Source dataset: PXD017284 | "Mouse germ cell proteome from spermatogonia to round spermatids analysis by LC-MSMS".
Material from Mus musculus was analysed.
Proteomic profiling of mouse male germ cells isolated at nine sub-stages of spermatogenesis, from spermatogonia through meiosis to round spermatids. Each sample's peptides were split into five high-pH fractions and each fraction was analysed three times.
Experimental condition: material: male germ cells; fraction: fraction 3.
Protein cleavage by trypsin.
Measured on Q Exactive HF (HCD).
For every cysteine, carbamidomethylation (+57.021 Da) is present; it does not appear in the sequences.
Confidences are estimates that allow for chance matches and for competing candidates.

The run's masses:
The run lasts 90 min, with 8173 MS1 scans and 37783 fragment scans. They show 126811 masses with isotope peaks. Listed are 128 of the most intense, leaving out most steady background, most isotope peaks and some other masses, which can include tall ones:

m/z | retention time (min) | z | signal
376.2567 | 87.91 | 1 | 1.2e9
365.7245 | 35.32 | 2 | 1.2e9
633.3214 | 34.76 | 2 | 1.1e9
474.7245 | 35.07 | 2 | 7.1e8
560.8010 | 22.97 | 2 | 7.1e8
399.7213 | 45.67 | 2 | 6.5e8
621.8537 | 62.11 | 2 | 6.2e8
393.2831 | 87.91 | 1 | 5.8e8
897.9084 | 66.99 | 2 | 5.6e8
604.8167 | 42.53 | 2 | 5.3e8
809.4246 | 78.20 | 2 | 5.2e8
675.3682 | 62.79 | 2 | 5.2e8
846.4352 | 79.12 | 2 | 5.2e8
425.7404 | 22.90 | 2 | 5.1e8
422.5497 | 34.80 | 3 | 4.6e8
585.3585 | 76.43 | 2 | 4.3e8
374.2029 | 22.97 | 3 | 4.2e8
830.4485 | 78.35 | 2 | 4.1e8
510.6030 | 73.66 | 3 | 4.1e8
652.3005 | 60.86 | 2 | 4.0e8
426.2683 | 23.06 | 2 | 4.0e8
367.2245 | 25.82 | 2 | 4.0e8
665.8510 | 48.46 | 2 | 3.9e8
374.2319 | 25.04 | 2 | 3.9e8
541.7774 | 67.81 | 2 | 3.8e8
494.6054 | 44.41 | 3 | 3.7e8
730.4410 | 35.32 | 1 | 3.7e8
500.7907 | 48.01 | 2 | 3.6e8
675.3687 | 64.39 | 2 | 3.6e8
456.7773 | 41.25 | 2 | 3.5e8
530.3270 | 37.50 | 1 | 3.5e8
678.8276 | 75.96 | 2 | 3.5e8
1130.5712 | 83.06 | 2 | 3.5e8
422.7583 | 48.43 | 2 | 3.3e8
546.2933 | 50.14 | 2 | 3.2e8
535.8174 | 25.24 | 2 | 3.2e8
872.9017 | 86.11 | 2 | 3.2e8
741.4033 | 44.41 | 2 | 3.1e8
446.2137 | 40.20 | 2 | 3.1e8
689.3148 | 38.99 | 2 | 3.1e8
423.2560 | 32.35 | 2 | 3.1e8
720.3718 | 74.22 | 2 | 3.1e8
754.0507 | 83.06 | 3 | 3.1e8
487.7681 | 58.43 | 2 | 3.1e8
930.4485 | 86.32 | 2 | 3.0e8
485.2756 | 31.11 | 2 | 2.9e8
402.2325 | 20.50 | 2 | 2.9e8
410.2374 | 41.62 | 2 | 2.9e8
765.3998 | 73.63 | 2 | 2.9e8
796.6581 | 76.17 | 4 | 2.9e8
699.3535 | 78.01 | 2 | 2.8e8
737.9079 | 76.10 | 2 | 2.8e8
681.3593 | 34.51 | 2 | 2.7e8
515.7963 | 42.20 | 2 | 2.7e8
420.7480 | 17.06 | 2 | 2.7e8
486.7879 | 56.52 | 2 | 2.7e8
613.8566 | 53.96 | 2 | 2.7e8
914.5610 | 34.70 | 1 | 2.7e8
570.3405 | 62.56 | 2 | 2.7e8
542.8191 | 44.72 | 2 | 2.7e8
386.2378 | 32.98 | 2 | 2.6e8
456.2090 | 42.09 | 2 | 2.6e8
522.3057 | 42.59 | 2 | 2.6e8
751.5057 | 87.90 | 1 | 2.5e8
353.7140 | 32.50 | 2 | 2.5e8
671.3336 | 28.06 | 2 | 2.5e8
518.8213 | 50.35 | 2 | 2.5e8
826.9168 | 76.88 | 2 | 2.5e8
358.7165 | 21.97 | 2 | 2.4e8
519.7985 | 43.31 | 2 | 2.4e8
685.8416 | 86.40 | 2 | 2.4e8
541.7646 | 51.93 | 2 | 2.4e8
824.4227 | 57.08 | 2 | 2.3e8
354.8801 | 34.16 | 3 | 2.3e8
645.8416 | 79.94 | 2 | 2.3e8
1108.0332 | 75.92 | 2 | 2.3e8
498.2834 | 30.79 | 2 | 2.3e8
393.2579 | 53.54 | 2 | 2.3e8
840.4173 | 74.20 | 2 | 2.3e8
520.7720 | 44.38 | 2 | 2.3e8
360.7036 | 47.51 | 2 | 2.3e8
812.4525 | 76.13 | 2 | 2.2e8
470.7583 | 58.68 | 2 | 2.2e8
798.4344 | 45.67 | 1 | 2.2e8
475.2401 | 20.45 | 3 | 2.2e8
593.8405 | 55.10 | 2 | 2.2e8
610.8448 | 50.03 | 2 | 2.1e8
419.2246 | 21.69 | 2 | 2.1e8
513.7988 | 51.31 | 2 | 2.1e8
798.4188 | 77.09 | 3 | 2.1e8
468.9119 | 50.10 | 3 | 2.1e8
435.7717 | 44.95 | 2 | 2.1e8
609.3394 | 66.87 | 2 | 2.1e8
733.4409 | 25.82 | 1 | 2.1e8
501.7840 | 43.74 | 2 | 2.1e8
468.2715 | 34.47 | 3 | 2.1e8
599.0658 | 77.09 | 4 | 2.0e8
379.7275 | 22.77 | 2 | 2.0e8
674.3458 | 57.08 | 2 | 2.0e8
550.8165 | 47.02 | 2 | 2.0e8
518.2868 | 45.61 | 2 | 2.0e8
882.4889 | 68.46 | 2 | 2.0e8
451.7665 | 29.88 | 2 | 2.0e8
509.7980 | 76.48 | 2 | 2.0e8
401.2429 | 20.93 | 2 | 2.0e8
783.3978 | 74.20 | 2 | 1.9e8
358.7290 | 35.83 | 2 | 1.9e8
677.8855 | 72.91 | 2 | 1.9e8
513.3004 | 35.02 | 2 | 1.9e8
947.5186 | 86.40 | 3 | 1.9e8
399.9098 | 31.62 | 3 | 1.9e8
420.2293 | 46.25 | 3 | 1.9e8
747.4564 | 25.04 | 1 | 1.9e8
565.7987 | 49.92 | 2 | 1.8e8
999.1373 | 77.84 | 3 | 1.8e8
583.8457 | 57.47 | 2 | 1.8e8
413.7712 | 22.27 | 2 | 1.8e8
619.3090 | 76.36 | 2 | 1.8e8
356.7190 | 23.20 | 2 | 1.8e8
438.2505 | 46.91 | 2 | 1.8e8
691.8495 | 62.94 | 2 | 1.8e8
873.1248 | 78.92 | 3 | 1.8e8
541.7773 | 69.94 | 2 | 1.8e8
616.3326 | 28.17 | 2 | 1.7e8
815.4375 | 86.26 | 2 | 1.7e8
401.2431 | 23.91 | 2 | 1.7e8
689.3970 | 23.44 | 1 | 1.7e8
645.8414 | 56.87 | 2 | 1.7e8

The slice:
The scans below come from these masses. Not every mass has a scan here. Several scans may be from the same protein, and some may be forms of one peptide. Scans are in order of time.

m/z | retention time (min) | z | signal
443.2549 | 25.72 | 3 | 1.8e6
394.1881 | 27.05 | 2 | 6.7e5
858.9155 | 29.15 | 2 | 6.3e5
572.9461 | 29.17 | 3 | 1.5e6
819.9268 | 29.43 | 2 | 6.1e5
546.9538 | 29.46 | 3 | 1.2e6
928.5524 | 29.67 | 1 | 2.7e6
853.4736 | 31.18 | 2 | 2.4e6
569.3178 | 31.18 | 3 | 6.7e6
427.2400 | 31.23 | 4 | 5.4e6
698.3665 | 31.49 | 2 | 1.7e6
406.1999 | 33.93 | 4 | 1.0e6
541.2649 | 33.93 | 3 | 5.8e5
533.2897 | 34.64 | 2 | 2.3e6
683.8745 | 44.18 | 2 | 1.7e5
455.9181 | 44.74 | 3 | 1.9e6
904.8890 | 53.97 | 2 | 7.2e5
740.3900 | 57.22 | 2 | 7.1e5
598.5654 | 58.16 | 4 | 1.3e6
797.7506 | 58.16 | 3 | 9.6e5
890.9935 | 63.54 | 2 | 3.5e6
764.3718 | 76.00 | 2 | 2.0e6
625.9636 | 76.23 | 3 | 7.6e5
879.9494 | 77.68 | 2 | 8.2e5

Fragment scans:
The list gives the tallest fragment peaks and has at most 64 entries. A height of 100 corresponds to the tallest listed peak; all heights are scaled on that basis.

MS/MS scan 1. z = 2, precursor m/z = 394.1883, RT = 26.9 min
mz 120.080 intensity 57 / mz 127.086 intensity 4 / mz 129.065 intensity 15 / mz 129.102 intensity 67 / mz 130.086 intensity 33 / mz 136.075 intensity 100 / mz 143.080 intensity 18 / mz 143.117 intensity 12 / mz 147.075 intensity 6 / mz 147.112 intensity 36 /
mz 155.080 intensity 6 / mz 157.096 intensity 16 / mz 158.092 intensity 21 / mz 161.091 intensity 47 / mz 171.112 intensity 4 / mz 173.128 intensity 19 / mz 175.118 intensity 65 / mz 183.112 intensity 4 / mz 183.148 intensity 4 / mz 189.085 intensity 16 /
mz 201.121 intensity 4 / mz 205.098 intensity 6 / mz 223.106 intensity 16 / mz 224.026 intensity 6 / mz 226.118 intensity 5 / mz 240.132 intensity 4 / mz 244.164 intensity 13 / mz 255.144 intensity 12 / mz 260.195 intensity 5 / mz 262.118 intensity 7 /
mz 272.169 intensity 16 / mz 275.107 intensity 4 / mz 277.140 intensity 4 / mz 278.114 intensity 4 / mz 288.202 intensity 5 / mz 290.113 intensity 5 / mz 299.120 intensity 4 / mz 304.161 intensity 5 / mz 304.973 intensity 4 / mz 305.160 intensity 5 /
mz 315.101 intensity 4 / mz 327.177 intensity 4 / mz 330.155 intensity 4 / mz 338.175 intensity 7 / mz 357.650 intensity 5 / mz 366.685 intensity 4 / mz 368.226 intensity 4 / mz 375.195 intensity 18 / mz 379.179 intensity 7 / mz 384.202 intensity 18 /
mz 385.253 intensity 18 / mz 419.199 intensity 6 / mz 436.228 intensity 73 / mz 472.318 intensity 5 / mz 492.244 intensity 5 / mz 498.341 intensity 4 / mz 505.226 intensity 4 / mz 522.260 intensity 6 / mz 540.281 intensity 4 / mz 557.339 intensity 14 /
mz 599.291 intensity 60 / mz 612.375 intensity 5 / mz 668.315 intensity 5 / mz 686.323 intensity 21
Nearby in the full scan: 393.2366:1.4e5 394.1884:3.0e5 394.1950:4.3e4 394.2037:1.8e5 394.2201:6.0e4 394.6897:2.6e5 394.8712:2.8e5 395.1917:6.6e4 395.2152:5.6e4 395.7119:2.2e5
Assignments: 175.118: y1 +R; 436.228: y4 +GGF; 599.291: y5 +Y; 686.323: y6 +S; 189.085: b2 +TS; 158.092: y1-NH3; 305.160: y2-NH3; 419.199: y4-NH3; 668.315: y6-H2O; 161.091: a2; 205.098: internal GF; 262.118: internal GGF; 278.114: internal YGG; 120.080: imm F; 136.075: imm Y
Proposed sequence: TSYGGFR
Confidence: 90%
From: RecQ-like DNA helicase BLM (Blm, O88700)

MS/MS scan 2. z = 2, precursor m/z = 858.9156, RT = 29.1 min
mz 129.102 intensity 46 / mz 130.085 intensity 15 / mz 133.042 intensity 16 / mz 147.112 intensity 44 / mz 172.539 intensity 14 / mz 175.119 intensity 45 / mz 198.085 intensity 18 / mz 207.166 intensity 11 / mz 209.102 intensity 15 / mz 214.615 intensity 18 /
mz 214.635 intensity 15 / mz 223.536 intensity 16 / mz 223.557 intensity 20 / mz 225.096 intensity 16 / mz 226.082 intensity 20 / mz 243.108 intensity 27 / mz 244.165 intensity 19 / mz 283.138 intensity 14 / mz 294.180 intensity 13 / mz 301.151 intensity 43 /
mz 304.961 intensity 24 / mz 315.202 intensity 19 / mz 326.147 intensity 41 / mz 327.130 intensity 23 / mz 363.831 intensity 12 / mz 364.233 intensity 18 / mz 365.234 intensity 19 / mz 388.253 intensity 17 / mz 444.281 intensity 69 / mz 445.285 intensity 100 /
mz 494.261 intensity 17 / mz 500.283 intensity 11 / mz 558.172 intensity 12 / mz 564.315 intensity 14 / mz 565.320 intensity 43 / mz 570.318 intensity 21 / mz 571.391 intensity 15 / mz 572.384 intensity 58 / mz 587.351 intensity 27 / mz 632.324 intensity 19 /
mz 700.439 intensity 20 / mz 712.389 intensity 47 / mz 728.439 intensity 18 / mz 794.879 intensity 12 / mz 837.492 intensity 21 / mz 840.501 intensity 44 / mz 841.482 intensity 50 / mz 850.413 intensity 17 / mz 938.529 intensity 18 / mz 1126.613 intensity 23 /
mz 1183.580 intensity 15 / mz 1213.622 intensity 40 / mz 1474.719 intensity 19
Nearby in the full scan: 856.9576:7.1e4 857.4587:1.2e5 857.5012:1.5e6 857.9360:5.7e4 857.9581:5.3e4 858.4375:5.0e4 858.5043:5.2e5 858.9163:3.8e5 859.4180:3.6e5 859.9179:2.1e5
Assignments: 147.112: y1 +K; 388.253: y3 +QL; 587.351: y5 +AQ; 700.439: y6 +L; 837.492: y7 +H; 938.529: y8 +T; 1126.613: y10 +ST; 1213.622: y11 +S; 1474.719: y13 +TC; 794.879: y14^2 +N; 243.108: b2 +QN; 129.102: y1-H2O; 130.085: y1-NH3; 570.318: y5-NH3; 225.096: b2-H2O; 226.082: b2-NH3; 326.147: b3-H2O; 327.130: b3-NH3; 850.413: prec-NH3^2; 133.042: imm C(cam)
Proposed sequence: QNTCSSTTHLAQQLK
Confidence: 99%
From: Anillin (Anln, Q8K298)

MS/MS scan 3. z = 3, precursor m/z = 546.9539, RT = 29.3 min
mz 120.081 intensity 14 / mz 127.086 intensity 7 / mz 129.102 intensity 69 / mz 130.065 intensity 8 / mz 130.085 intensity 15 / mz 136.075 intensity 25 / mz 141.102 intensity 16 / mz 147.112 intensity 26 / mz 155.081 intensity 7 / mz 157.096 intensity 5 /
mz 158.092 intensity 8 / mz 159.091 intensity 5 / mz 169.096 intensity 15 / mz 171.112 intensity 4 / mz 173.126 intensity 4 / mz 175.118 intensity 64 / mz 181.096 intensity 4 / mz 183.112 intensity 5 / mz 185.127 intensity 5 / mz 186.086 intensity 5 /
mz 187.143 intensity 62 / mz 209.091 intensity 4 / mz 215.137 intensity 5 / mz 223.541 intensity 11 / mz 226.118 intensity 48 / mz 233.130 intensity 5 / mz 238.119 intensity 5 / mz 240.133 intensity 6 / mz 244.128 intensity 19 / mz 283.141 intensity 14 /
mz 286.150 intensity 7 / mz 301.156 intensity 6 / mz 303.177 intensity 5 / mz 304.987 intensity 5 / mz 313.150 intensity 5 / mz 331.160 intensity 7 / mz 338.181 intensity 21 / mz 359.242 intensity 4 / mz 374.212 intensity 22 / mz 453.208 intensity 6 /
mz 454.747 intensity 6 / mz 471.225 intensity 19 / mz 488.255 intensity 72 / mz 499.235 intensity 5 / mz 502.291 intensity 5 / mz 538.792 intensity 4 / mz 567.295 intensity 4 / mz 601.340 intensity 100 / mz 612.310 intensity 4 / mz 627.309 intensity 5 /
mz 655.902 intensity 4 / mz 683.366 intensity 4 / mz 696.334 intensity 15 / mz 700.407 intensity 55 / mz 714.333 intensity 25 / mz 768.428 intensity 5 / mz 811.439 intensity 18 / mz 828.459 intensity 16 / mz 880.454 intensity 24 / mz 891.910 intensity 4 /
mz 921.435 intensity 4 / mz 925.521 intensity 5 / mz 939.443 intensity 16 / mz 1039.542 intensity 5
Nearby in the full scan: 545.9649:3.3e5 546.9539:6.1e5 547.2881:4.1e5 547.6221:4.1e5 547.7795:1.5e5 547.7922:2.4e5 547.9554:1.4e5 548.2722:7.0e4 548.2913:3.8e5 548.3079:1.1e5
Assignments: 175.118: y1 +R; 303.177: y2 +Q; 374.212: y3 +A; 488.255: y4 +N; 601.340: y5 +L; 700.407: y6 +V; 828.459: y7 +Q; 925.521: y8 +P; 244.128: b2 +DK; 331.160: b3 +S; 714.333: b8; 939.443: b10 +PQ; 158.092: y1-NH3; 286.150: y2-NH3; 471.225: y4-NH3; 811.439: y7-NH3; 454.747: y8-NH3^2; 226.118: b2-H2O; 313.150: b3-H2O; 696.334: b8-H2O; 921.435: b10-H2O; 567.295: b12-H2O^2; 127.086: internal GP-CO; 141.102: internal PA-CO; 155.081: internal GP; 169.096: internal PA; 186.086: internal NA; 283.141: internal GPQ
Proposed sequence: DKSPATGGPQVLNAQR
Confidence: 98%
From: Mitotic checkpoint serine/threonine-protein kinase BUB1 beta (Bub1b, Q9Z1S0)

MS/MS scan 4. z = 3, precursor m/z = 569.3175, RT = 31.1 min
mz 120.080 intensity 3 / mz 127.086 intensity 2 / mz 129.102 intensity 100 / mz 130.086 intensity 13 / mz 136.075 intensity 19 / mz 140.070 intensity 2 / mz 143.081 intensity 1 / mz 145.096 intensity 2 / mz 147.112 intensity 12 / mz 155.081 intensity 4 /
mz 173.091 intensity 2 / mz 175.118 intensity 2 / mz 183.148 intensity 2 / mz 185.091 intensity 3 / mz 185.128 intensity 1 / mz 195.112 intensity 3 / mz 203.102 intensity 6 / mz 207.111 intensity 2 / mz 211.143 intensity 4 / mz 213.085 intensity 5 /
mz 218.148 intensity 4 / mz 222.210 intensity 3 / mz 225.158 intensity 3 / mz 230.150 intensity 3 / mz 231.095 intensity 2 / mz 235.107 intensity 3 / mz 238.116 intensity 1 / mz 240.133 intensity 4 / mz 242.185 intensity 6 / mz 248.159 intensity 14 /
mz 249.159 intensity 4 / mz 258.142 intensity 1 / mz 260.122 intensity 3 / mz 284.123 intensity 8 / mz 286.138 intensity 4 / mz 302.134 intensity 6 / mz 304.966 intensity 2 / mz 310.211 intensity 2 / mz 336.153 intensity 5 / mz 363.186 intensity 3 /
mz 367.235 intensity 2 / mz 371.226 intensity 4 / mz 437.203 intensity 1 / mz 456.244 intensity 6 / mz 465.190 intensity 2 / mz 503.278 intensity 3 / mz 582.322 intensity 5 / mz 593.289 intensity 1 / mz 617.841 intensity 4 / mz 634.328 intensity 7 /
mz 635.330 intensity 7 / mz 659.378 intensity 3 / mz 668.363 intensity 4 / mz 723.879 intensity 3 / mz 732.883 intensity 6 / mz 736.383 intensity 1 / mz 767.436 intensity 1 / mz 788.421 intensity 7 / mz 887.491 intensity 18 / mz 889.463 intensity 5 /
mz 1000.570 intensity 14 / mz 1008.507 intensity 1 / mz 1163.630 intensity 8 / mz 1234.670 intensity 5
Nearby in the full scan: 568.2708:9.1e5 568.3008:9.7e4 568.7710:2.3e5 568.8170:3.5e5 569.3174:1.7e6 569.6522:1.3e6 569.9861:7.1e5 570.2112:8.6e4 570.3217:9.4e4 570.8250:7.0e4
Assignments: 147.112: y1 +K; 218.148: y2 +A; 503.278: y5 +PST; 659.378: y6 +R; 788.421: y7 +E; 887.491: y8 +V; 1000.570: y9 +I; 1163.630: y10 +Y; 582.322: y10^2; 1234.670: y11 +A; 617.841: y11^2; 668.363: y12^2 +T; 732.883: y13^2 +E; 242.185: b2 +LK; 371.226: b3 +E; 129.102: y1-H2O; 130.086: y1-NH3; 723.879: y13-H2O^2; 225.158: b2-NH3; 736.383: b13-NH3^2; 260.122: internal STA; 284.123: internal ETA-H2O; 286.138: internal PST; 302.134: internal ETA; 336.153: internal TAY; 136.075: imm Y
Proposed sequence: LKETAYIVERPSTAK
Confidence: 99%
From: Bcl-2-associated transcription factor 1 (Bclaf1, Q8K019)

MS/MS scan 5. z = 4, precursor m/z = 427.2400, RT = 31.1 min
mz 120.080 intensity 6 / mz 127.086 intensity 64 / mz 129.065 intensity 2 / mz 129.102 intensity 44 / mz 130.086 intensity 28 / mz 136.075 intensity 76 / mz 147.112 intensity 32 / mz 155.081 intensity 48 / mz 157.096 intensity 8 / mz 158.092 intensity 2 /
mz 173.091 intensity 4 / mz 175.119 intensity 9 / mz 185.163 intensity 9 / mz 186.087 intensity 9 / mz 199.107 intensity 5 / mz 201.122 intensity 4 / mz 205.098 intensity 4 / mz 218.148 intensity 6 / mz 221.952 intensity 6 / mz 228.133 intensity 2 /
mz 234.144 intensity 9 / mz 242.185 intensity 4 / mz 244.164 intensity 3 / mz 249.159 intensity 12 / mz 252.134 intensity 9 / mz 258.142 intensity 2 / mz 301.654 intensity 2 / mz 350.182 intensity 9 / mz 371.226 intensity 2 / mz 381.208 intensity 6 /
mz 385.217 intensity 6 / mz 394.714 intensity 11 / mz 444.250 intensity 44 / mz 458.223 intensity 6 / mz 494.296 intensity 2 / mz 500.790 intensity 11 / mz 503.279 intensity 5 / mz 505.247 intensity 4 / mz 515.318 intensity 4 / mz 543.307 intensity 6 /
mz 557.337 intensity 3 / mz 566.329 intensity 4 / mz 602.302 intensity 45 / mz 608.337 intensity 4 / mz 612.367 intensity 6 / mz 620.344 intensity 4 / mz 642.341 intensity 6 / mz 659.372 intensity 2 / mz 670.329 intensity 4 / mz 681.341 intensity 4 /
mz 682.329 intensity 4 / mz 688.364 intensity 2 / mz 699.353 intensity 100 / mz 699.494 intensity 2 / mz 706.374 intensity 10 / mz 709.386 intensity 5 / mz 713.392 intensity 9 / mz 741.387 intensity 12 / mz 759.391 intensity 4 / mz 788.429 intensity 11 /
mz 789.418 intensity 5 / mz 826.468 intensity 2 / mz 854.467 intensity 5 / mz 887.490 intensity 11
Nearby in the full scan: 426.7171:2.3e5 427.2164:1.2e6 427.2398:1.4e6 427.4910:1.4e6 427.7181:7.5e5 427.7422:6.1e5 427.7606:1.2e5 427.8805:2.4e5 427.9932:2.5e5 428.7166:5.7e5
Same neutral mass as scan 4, at another charge and at about the same time. Recurring here: scan 4's b2, b3, y1, y2, y5, y6, y7 and y8.
Assignments: 147.112: y1 +K; 218.148: y2 +A; 503.279: y5 +PST; 659.372: y6 +R; 788.429: y7 +E; 394.714: y7^2; 887.490: y8 +V; 444.250: y8^2; 500.790: y9^2 +I; 242.185: b2 +LK; 371.226: b3 +E; 543.307: b5 +TA; 706.374: b6 +Y; 129.102: y1-H2O; 130.086: y1-NH3; 201.122: y2-NH3; 688.364: b6-H2O; 642.341: b11-NH3^2; 515.318: a5; 385.217: internal VER; 136.075: imm Y
Proposed sequence: LKETAYIVERPSTAK
Confidence: 99%
From: Bcl-2-associated transcription factor 1 (Bclaf1, Q8K019)
Apparently also in the isolation window: GPPPSWGR [z=2] - 155.081: b2; 175.119: y1; 252.134: b3; 505.247: y4; 602.302: y5; 699.353: y6

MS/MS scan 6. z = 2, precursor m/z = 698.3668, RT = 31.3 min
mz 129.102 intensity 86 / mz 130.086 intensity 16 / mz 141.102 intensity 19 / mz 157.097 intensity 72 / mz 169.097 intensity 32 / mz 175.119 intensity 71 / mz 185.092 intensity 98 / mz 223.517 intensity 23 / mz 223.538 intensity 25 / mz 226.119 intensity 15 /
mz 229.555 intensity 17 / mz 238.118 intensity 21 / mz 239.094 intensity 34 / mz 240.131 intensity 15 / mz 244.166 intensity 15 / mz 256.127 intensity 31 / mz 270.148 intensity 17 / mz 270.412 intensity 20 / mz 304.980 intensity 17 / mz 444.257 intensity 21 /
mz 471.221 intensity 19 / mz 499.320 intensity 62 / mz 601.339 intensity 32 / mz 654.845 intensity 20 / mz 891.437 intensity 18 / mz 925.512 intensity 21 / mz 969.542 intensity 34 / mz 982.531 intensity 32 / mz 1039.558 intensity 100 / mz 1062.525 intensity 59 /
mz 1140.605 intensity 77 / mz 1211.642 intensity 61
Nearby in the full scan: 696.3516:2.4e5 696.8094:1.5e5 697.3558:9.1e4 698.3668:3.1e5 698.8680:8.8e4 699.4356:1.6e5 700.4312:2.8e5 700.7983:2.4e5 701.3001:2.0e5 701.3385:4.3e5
Compared with scan 3, this peptide measures about 243.12 Da lighter. The peaks in common include scan 3's y1, y5 and y8. Shifted by that mass: scan 3's b8 to 471.221 (b6 here).
Assignments: 175.119: y1 +R; 601.339: y5; 925.512: y8 +PQV; 982.531: y9 +G; 1039.558: y10 +G; 1140.605: y11 +T; 1211.642: y12 +A; 654.845: y13^2 +P; 185.092: b2 +SP; 256.127: b3 +A; 471.221: b6 +TGG; 238.118: b3-H2O; 891.437: b10-NH3; 157.097: a2; 141.102: internal PA-CO; 169.097: internal PA; 226.119: internal PQ
Proposed sequence: SPATGGPQVLNAQR
Confidence: 99%
From: Mitotic checkpoint serine/threonine-protein kinase BUB1 beta (Bub1b, Q9Z1S0)

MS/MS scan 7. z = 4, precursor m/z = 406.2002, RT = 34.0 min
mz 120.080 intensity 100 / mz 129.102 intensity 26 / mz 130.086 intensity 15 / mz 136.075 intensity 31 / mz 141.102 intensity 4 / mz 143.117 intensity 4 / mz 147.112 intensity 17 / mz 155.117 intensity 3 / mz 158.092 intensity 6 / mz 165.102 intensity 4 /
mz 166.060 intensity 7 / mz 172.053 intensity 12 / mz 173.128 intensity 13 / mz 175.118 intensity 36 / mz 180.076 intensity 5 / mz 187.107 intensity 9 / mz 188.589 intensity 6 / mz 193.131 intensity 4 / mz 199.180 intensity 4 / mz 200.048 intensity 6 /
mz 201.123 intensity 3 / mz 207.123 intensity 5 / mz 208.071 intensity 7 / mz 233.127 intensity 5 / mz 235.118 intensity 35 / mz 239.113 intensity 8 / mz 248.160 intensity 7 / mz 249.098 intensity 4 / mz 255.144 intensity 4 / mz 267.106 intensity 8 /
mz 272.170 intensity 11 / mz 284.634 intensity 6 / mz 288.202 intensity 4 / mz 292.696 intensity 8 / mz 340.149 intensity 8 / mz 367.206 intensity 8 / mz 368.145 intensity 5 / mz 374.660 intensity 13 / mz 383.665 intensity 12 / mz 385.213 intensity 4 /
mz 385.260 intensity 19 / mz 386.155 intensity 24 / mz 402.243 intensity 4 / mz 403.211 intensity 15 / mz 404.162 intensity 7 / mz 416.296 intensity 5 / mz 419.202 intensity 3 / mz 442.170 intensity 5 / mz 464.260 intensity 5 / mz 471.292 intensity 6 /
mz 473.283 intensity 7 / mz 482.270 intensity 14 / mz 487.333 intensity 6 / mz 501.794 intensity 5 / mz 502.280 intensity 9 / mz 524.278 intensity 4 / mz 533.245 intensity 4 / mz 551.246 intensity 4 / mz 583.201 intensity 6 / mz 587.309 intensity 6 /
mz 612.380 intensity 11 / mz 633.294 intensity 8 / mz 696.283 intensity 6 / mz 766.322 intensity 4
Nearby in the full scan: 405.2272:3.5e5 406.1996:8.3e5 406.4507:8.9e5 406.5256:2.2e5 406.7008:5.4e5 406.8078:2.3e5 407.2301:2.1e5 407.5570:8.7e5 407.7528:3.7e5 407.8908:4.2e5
Assignments: 147.112: y1 +K; 248.160: y2 +T; 385.213: y3 +H; 482.270: y4 +P; 267.106: b2 +HE; 404.162: b3 +H; 340.149: b5^2 +FQ; 766.322: b6 +S; 383.665: b6^2; 129.102: y1-H2O; 130.086: y1-NH3; 367.206: y3-H2O; 464.260: y4-H2O; 233.127: y4-NH3^2; 249.098: b2-H2O; 386.155: b3-H2O; 374.660: b6-H2O^2; 239.113: a2; 120.080: imm F
Proposed sequence: HEHFQSLNFPHTK
Confidence: 99%
From: RecQ-like DNA helicase BLM (Blm, O88700)

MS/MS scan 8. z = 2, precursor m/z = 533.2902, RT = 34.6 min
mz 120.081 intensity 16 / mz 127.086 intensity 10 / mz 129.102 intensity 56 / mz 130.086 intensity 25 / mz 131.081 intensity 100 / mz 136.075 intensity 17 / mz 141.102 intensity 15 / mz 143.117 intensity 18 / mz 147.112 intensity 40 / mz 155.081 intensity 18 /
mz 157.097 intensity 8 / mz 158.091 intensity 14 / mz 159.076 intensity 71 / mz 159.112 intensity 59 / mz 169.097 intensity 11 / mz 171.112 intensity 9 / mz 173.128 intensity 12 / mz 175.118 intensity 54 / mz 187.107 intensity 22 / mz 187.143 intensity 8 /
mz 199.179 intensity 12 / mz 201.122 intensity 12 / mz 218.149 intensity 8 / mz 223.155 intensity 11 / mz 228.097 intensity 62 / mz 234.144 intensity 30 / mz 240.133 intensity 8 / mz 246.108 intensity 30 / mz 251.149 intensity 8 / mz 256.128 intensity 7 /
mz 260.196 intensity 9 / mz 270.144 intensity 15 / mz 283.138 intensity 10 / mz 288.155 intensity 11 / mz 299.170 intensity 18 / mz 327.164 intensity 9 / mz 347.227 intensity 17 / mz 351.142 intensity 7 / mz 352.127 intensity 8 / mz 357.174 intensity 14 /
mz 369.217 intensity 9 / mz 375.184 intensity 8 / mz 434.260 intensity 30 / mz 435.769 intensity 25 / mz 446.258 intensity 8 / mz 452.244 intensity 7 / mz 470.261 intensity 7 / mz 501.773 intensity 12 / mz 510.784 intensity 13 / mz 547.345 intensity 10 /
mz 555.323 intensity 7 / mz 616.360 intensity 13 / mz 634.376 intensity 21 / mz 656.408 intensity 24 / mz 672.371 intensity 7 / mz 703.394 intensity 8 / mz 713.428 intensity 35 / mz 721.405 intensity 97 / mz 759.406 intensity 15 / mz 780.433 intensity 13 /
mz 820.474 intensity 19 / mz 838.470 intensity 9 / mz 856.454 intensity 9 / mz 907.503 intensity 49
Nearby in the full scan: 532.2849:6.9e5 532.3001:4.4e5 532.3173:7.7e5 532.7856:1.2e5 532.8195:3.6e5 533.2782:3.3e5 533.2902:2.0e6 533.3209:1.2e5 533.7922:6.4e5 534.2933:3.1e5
Assignments: 147.112: y1 +K; 234.144: y2 +S; 347.227: y3 +L; 434.260: y4 +S; 547.345: y5 +I; 634.376: y6 +S; 721.405: y7 +S; 820.474: y8 +V; 907.503: y9 +S; 159.076: b2 +SA; 246.108: b3 +S; 129.102: y1-H2O; 130.086: y1-NH3; 616.360: y6-H2O; 703.394: y7-H2O; 228.097: b3-H2O; 327.164: b4-H2O; 131.081: a2; 159.112: internal SV-CO; 169.097: internal SV-H2O; 173.128: internal SI-CO; 187.107: internal SV; 201.122: internal SI; 270.144: internal SSI-H2O; 288.155: internal SSI; 375.184: internal SSIS
Proposed sequence: SASVSSISLSK
Confidence: 99%
From: Son of sevenless homolog 1 (Sos1, Q62245)

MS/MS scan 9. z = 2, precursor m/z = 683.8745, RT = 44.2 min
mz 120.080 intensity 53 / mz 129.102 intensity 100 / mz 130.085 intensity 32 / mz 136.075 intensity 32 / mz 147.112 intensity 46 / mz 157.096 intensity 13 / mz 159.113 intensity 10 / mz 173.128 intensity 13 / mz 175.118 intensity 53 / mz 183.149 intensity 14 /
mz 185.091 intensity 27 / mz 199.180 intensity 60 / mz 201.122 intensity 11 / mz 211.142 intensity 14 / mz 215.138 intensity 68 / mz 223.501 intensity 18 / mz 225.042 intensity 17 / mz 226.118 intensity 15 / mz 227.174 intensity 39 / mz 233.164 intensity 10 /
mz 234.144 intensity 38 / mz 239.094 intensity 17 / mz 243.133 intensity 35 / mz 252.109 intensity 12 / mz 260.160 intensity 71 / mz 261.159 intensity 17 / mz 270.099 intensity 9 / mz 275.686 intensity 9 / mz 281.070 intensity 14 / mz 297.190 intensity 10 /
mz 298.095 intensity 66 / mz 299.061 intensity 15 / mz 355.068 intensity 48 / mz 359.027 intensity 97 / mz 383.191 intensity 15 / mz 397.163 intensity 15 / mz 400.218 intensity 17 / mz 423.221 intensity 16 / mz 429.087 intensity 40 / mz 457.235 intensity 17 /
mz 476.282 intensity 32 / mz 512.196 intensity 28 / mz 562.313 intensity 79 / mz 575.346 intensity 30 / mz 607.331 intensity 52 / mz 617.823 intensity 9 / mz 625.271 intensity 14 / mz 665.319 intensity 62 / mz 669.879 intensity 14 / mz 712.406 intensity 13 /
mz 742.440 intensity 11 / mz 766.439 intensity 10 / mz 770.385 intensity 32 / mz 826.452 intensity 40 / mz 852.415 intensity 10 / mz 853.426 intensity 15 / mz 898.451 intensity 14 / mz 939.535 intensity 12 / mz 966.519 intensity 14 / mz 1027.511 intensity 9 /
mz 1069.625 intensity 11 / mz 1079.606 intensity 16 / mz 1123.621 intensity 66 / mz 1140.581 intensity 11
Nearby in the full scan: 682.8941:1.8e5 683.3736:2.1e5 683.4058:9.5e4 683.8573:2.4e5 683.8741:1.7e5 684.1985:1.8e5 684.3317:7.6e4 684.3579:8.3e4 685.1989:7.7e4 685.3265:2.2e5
Assignments: 175.118: y1 +R; 476.282: y4 +LST; 575.346: y5 +V; 712.406: y6 +H; 826.452: y7 +N; 939.535: y8 +I; 1123.621: y10 +PS; 562.313: y10^2; 243.133: b2 +IE; 215.138: a2
Proposed sequence: IEPSINHVLSTR as its M+1 isotope
Confidence: 99%
From: Mitotic checkpoint serine/threonine-protein kinase BUB1 beta (Bub1b, Q9Z1S0)

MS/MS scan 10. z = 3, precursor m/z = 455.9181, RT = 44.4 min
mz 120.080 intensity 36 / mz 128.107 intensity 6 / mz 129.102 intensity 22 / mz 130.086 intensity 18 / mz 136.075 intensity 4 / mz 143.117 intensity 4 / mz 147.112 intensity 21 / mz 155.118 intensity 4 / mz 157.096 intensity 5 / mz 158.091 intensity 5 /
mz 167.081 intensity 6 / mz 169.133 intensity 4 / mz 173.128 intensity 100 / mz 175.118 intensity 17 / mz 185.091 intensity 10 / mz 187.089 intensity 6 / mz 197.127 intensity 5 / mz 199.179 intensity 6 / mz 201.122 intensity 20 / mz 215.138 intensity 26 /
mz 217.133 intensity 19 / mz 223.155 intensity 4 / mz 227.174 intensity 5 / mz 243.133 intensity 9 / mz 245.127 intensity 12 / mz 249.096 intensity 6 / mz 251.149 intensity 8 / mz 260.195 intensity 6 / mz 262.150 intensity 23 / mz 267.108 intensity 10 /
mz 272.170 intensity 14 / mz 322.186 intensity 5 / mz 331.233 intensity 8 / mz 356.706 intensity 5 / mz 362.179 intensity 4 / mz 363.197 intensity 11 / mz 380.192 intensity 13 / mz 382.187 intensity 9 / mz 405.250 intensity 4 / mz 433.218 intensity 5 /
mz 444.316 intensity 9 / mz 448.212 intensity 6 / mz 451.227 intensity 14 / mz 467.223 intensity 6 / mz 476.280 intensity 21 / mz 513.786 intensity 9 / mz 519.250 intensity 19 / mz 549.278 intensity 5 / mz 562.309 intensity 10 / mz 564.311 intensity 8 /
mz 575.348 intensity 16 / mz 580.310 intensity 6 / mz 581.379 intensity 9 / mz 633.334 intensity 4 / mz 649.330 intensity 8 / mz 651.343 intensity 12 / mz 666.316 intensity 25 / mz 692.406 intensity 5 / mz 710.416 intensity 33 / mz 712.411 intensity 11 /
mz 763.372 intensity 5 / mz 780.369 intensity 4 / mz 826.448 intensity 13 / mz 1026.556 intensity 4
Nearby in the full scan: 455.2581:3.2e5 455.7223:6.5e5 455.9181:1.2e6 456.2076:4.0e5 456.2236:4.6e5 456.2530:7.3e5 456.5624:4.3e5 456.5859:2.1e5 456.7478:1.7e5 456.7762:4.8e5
Assignments: 175.118: y1 +R; 363.197: y3 +ST; 476.280: y4 +L; 575.348: y5 +V; 712.411: y6 +H; 356.706: y6^2; 826.448: y7 +N; 1026.556: y9 +SI; 513.786: y9^2; 562.309: y10^2 +P; 243.133: b2 +IE; 158.091: y1-NH3; 215.138: a2; 549.278: internal PSINH
Proposed sequence: IEPSINHVLSTR
Confidence: 99%
From: Mitotic checkpoint serine/threonine-protein kinase BUB1 beta (Bub1b, Q9Z1S0)

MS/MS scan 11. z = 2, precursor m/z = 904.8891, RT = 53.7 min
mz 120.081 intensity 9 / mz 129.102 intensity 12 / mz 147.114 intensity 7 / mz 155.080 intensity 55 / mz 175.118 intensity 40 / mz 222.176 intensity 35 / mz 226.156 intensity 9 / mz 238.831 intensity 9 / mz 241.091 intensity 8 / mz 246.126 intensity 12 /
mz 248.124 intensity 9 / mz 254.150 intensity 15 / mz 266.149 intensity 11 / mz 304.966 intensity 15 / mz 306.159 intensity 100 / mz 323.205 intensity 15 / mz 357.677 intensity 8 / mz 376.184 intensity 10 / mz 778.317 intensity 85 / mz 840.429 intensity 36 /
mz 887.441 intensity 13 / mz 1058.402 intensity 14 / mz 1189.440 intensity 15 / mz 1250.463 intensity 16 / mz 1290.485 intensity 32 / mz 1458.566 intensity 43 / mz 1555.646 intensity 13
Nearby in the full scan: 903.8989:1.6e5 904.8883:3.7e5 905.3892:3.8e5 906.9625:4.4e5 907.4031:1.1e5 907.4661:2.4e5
Assignments: 175.118: y1 +R; 306.159: y2 +M; 1058.402: y10; 1189.440: y11 +M; 1290.485: y12 +T; 1458.566: y14 +PA; 1555.646: y15 +P; 778.317: y15^2; 155.080: b2 +PG; 254.150: b3 +V; 226.156: a3; 266.149: internal PPA
Proposed sequence: PGVPPATMSGSMMGSDMR
Confidence: 90%
From: Splicing factor, proline- and glutamine-rich (Sfpq, Q8VIJ6)

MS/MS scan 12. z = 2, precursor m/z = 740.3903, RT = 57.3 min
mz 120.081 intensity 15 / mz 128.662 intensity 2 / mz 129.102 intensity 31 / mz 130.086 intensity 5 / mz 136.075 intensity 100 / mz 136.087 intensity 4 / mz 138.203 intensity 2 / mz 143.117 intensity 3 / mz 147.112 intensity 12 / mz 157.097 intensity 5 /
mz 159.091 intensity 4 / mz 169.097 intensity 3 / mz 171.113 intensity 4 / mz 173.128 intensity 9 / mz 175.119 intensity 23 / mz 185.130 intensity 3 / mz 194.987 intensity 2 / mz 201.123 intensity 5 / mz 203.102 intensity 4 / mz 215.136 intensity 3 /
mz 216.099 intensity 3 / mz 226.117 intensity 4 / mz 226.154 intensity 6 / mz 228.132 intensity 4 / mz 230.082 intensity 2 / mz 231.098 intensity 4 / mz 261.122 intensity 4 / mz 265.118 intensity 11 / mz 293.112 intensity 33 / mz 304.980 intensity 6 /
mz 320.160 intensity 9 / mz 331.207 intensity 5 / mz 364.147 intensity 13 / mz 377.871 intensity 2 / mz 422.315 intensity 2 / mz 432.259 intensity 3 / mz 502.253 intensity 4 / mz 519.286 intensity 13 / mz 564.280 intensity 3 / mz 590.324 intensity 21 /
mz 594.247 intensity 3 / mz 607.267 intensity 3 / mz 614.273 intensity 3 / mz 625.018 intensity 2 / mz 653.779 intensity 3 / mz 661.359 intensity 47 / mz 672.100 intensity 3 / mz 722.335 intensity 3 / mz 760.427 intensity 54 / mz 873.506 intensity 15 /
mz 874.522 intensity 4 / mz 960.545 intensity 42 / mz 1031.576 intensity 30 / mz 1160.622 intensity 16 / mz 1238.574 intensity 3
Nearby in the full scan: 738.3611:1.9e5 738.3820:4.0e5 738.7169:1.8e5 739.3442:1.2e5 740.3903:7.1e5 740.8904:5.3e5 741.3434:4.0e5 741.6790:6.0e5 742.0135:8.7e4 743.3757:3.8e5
Assignments: 175.119: y1 +R; 331.207: y3 +GV; 432.259: y4 +T; 519.286: y5 +S; 590.324: y6 +A; 661.359: y7 +A; 760.427: y8 +V; 873.506: y9 +L; 960.545: y10 +S; 1031.576: y11 +A; 1160.622: y12 +E; 157.097: b2 +GV; 320.160: b3 +Y; 607.267: b6 +EAS; 502.253: y5-NH3; 129.102: a2; 143.117: internal VA-CO; 171.113: internal VA; 173.128: internal SL-CO; 201.123: internal SL; 265.118: internal YE-CO; 293.112: internal YE; 364.147: internal YEA; 136.075: imm Y
Proposed sequence: GVYEASLVAASTGVR
Confidence: 99%
From: Intraflagellar transport protein 172 homolog (Ift172, Q6VH22)

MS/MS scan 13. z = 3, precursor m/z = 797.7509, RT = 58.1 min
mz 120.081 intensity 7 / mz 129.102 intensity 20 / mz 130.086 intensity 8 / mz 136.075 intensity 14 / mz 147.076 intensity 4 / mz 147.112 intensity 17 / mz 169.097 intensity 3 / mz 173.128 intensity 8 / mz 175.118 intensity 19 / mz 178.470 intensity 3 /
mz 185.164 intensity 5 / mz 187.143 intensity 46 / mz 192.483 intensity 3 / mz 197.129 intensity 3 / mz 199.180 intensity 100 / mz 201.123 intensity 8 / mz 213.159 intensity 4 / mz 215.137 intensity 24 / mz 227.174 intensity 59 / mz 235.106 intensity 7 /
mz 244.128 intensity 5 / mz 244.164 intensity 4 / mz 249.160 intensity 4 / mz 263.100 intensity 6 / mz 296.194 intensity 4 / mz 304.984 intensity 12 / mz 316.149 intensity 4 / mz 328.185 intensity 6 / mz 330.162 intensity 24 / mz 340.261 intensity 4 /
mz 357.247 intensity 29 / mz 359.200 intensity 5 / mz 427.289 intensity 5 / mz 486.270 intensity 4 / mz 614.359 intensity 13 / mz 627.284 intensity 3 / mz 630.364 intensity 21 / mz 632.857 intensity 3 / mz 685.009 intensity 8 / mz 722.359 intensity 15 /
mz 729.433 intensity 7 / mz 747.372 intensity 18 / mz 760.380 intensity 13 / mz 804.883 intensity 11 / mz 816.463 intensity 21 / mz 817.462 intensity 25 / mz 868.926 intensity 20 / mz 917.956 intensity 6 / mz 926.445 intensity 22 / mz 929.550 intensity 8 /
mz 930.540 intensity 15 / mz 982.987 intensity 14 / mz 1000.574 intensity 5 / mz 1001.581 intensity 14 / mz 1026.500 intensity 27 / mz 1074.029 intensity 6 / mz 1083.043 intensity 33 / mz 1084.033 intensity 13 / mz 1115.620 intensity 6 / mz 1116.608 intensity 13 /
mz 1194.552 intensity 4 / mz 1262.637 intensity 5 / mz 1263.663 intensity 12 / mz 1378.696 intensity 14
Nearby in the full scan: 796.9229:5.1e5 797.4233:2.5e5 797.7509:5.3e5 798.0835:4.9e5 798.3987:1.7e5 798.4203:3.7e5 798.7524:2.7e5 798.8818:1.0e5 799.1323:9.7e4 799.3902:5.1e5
Assignments: 175.118: y1 +R; 359.200: y3 +PS; 486.270: y9^2; 747.372: y13^2; 804.883: y14^2 +D; 868.926: y15^2 +K; 926.445: y16^2 +D; 982.987: y17^2 +L; 1026.500: y18^2 +S; 1083.043: y19^2 +L; 722.359: y19^3; 227.174: b2 +LI; 340.261: b3 +L; 427.289: b4 +S; 1074.029: y19-H2O^2; 199.180: a2; 173.128: internal LS-CO; 201.123: internal LS; 244.128: internal DK; 316.149: internal SLD; 136.075: imm Y
Proposed sequence: LILSLDKDTYEETGLQGRPSR
Confidence: 99%
From: Ribonuclease P protein subunit p40 (Rpp40, Q8R1F9)

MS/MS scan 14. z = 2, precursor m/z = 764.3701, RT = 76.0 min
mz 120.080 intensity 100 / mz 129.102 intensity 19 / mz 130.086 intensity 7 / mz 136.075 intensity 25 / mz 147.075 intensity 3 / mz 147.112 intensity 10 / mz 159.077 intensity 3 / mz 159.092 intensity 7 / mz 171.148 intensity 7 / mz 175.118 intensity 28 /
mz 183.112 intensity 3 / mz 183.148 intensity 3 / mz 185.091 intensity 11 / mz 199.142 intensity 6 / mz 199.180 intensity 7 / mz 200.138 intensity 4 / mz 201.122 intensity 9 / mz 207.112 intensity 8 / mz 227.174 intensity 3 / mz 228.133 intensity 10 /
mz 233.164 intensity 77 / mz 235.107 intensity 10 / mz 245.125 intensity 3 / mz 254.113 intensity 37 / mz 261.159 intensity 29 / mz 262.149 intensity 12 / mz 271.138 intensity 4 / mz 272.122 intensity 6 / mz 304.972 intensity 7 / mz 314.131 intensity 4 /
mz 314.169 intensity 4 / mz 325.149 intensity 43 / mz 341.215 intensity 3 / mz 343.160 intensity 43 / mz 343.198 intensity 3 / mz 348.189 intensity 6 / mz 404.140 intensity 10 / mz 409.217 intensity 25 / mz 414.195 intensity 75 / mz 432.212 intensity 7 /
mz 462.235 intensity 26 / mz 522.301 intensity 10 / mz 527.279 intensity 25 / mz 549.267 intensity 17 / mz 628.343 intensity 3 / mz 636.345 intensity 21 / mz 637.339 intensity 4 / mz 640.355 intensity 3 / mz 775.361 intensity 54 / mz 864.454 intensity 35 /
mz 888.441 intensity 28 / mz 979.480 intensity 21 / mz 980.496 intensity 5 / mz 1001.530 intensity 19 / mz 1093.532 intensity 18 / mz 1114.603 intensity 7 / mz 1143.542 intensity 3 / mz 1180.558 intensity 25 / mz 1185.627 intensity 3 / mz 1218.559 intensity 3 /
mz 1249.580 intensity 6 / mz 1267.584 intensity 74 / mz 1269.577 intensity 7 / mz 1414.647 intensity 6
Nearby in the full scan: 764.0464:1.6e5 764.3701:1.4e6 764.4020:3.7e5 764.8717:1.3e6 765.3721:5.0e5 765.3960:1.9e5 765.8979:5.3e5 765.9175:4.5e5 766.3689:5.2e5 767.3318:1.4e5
Assignments: 175.118: y1 +R; 262.149: y2 +S; 409.217: y3 +F; 522.301: y4 +I; 636.345: y5 +N; 864.454: y7 +VE; 979.480: y8 +D; 1093.532: y9 +N; 1180.558: y10 +S; 1267.584: y11 +S; 1414.647: y12 +F; 261.159: b2 +LF; 348.189: b3 +S; 549.267: b5 +SN; 245.125: y2-NH3; 1249.580: b11-NH3; 233.164: a2; 200.138: internal NI-CO; 207.112: internal FS-CO; 228.133: internal NI; 235.107: internal FS; 325.149: internal VEN-H2O; 343.160: internal VEN; 404.140: internal SSND; 462.235: internal NIFS; 120.080: imm F
Proposed sequence: LFSSNDVENIFSR
Confidence: 99%
From: Son of sevenless homolog 1 (Sos1, Q62245)

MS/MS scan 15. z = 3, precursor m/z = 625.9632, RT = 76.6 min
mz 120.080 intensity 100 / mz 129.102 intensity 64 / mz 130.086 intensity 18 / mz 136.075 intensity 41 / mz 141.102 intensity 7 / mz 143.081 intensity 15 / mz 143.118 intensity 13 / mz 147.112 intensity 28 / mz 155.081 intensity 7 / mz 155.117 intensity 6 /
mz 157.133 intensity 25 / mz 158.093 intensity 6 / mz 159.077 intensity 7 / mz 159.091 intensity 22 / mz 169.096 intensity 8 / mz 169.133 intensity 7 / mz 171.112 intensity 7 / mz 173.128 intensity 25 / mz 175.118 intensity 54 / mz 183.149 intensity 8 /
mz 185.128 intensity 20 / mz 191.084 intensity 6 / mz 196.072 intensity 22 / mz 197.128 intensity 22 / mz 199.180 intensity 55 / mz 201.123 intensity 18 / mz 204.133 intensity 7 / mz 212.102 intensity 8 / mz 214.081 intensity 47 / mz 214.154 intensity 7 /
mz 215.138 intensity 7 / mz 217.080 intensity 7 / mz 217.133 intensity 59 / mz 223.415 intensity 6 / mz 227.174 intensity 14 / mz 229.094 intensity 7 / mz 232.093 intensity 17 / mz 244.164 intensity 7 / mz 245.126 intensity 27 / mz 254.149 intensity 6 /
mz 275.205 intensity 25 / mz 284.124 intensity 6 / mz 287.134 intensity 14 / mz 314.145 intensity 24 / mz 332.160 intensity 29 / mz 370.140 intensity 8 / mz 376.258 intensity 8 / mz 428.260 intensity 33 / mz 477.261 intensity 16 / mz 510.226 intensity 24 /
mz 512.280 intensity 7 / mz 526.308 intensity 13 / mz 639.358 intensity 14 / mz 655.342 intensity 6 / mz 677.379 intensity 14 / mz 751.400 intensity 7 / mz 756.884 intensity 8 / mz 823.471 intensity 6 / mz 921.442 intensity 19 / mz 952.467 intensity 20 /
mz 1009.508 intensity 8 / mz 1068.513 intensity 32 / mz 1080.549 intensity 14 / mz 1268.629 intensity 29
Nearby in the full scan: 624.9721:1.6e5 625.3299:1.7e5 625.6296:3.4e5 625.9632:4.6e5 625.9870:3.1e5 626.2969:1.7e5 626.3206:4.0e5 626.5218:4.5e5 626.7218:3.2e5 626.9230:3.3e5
Assignments: 147.112: y1 +K; 275.205: y2 +K; 477.261: y4 +SD; 677.379: y6 +SL; 921.442: y8 +DE; 1068.513: y9 +F; 1268.629: y11 +SI; 756.884: y13^2 +PF; 232.093: b3 +GSS; 129.102: y1-H2O; 130.086: y1-NH3; 214.081: b3-H2O; 332.160: internal PFS; 120.080: imm F
Proposed sequence: GSSMPFSIFDESLSDKK as its M+1 isotope
Confidence: 99%
From: Mitotic checkpoint serine/threonine-protein kinase BUB1 beta (Bub1b, Q9Z1S0)

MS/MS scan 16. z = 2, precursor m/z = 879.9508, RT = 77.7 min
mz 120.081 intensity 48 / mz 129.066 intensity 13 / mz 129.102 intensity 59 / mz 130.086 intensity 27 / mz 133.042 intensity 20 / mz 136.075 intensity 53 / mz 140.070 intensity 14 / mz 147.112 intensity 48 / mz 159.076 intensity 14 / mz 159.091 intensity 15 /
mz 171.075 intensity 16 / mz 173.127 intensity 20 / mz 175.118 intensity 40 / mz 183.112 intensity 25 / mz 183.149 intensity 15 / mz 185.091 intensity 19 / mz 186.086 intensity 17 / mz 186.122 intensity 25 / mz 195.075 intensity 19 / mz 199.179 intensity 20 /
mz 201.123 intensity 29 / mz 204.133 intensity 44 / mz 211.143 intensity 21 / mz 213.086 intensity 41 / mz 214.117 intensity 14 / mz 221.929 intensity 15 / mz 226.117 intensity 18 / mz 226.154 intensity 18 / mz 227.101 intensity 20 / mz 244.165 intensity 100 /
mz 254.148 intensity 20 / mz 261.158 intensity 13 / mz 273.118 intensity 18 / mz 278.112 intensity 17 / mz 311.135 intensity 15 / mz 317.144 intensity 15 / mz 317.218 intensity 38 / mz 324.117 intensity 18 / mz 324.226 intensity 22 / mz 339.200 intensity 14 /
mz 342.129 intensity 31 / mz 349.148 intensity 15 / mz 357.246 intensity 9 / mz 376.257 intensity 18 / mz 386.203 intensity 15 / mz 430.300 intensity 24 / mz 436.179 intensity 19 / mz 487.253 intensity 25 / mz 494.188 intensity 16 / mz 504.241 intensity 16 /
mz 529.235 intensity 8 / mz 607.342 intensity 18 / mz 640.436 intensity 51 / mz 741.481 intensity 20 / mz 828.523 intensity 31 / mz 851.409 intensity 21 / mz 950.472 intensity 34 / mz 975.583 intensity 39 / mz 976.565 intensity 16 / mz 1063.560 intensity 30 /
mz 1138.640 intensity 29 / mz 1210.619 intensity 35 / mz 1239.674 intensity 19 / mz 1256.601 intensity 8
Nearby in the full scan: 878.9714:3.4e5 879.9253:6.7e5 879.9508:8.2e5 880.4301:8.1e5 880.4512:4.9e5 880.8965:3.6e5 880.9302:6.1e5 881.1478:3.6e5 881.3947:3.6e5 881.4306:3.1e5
Assignments: 147.112: y1 +K; 244.165: y2 +P; 357.246: y3 +L; 607.342: y5 +SY; 851.409: y7 +ED; 950.472: y8 +V; 1063.560: y9 +I; 1210.619: y10 +F; 201.123: b2 +IS; 386.203: b4 +AN; 129.102: y1-H2O; 130.086: y1-NH3; 226.154: y2-H2O; 183.112: b2-H2O; 254.148: b3-H2O; 173.127: a2; 273.118: internal SAN; 349.148: internal ANY; 436.179: internal SANY; 120.081: imm F; 136.075: imm Y
Proposed sequence: ISANYFIVEDSYLPK
Confidence: 90%
From: Rab proteins geranylgeranyltransferase component A 2 (Chml, Q9QZD5)

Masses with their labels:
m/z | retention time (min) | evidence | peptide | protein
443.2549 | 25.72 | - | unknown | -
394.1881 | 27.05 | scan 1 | TSYGGFR | Blm
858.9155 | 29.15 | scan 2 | QNTCSSTTHLAQQLK | Anln
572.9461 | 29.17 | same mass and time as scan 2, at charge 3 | QNTCSSTTHLAQQLK | Anln
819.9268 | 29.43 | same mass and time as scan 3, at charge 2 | DKSPATGGPQVLNAQR | Bub1b
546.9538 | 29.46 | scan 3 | DKSPATGGPQVLNAQR | Bub1b
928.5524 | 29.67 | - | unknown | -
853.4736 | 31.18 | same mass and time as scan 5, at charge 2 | LKETAYIVERPSTAK | Bclaf1
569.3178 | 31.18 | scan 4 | LKETAYIVERPSTAK | Bclaf1
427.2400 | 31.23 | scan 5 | LKETAYIVERPSTAK | Bclaf1
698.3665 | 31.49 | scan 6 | SPATGGPQVLNAQR | Bub1b
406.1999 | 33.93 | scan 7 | HEHFQSLNFPHTK | Blm
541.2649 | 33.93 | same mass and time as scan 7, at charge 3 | HEHFQSLNFPHTK | Blm
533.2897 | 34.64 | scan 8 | SASVSSISLSK | Sos1
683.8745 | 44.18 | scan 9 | IEPSINHVLSTR as its M+1 isotope | Bub1b
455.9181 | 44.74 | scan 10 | IEPSINHVLSTR | Bub1b
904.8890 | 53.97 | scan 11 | PGVPPATMSGSMMGSDMR | Sfpq
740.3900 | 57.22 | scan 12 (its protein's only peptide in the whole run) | GVYEASLVAASTGVR | Ift172 (rests on one peptide)
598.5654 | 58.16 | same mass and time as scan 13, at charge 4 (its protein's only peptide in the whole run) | LILSLDKDTYEETGLQGRPSR | Rpp40 (rests on one peptide)
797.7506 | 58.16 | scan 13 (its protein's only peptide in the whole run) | LILSLDKDTYEETGLQGRPSR | Rpp40 (rests on one peptide)
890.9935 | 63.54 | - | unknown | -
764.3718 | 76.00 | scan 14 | LFSSNDVENIFSR | Sos1
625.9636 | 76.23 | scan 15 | GSSMPFSIFDESLSDKK as its M+1 isotope | Bub1b
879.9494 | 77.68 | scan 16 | ISANYFIVEDSYLPK | Chml

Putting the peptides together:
- Scans 1 and 7: 2 peptides of RecQ-like DNA helicase BLM (Blm, O88700). These scans cover residues 649-661 and 1349-1355 of its 1416 residues.
- Scans 3, 6, 9, 10 and 15: 4 peptides of Mitotic checkpoint serine/threonine-protein kinase BUB1 beta (Bub1b, Q9Z1S0). These scans cover residues 351-362 and 516-548 of its 1052 residues.
- Scans 8 and 14: 2 peptides of Son of sevenless homolog 1 (Sos1, Q62245). These scans cover residues 236-248 and 1118-1128 of its 1319 residues.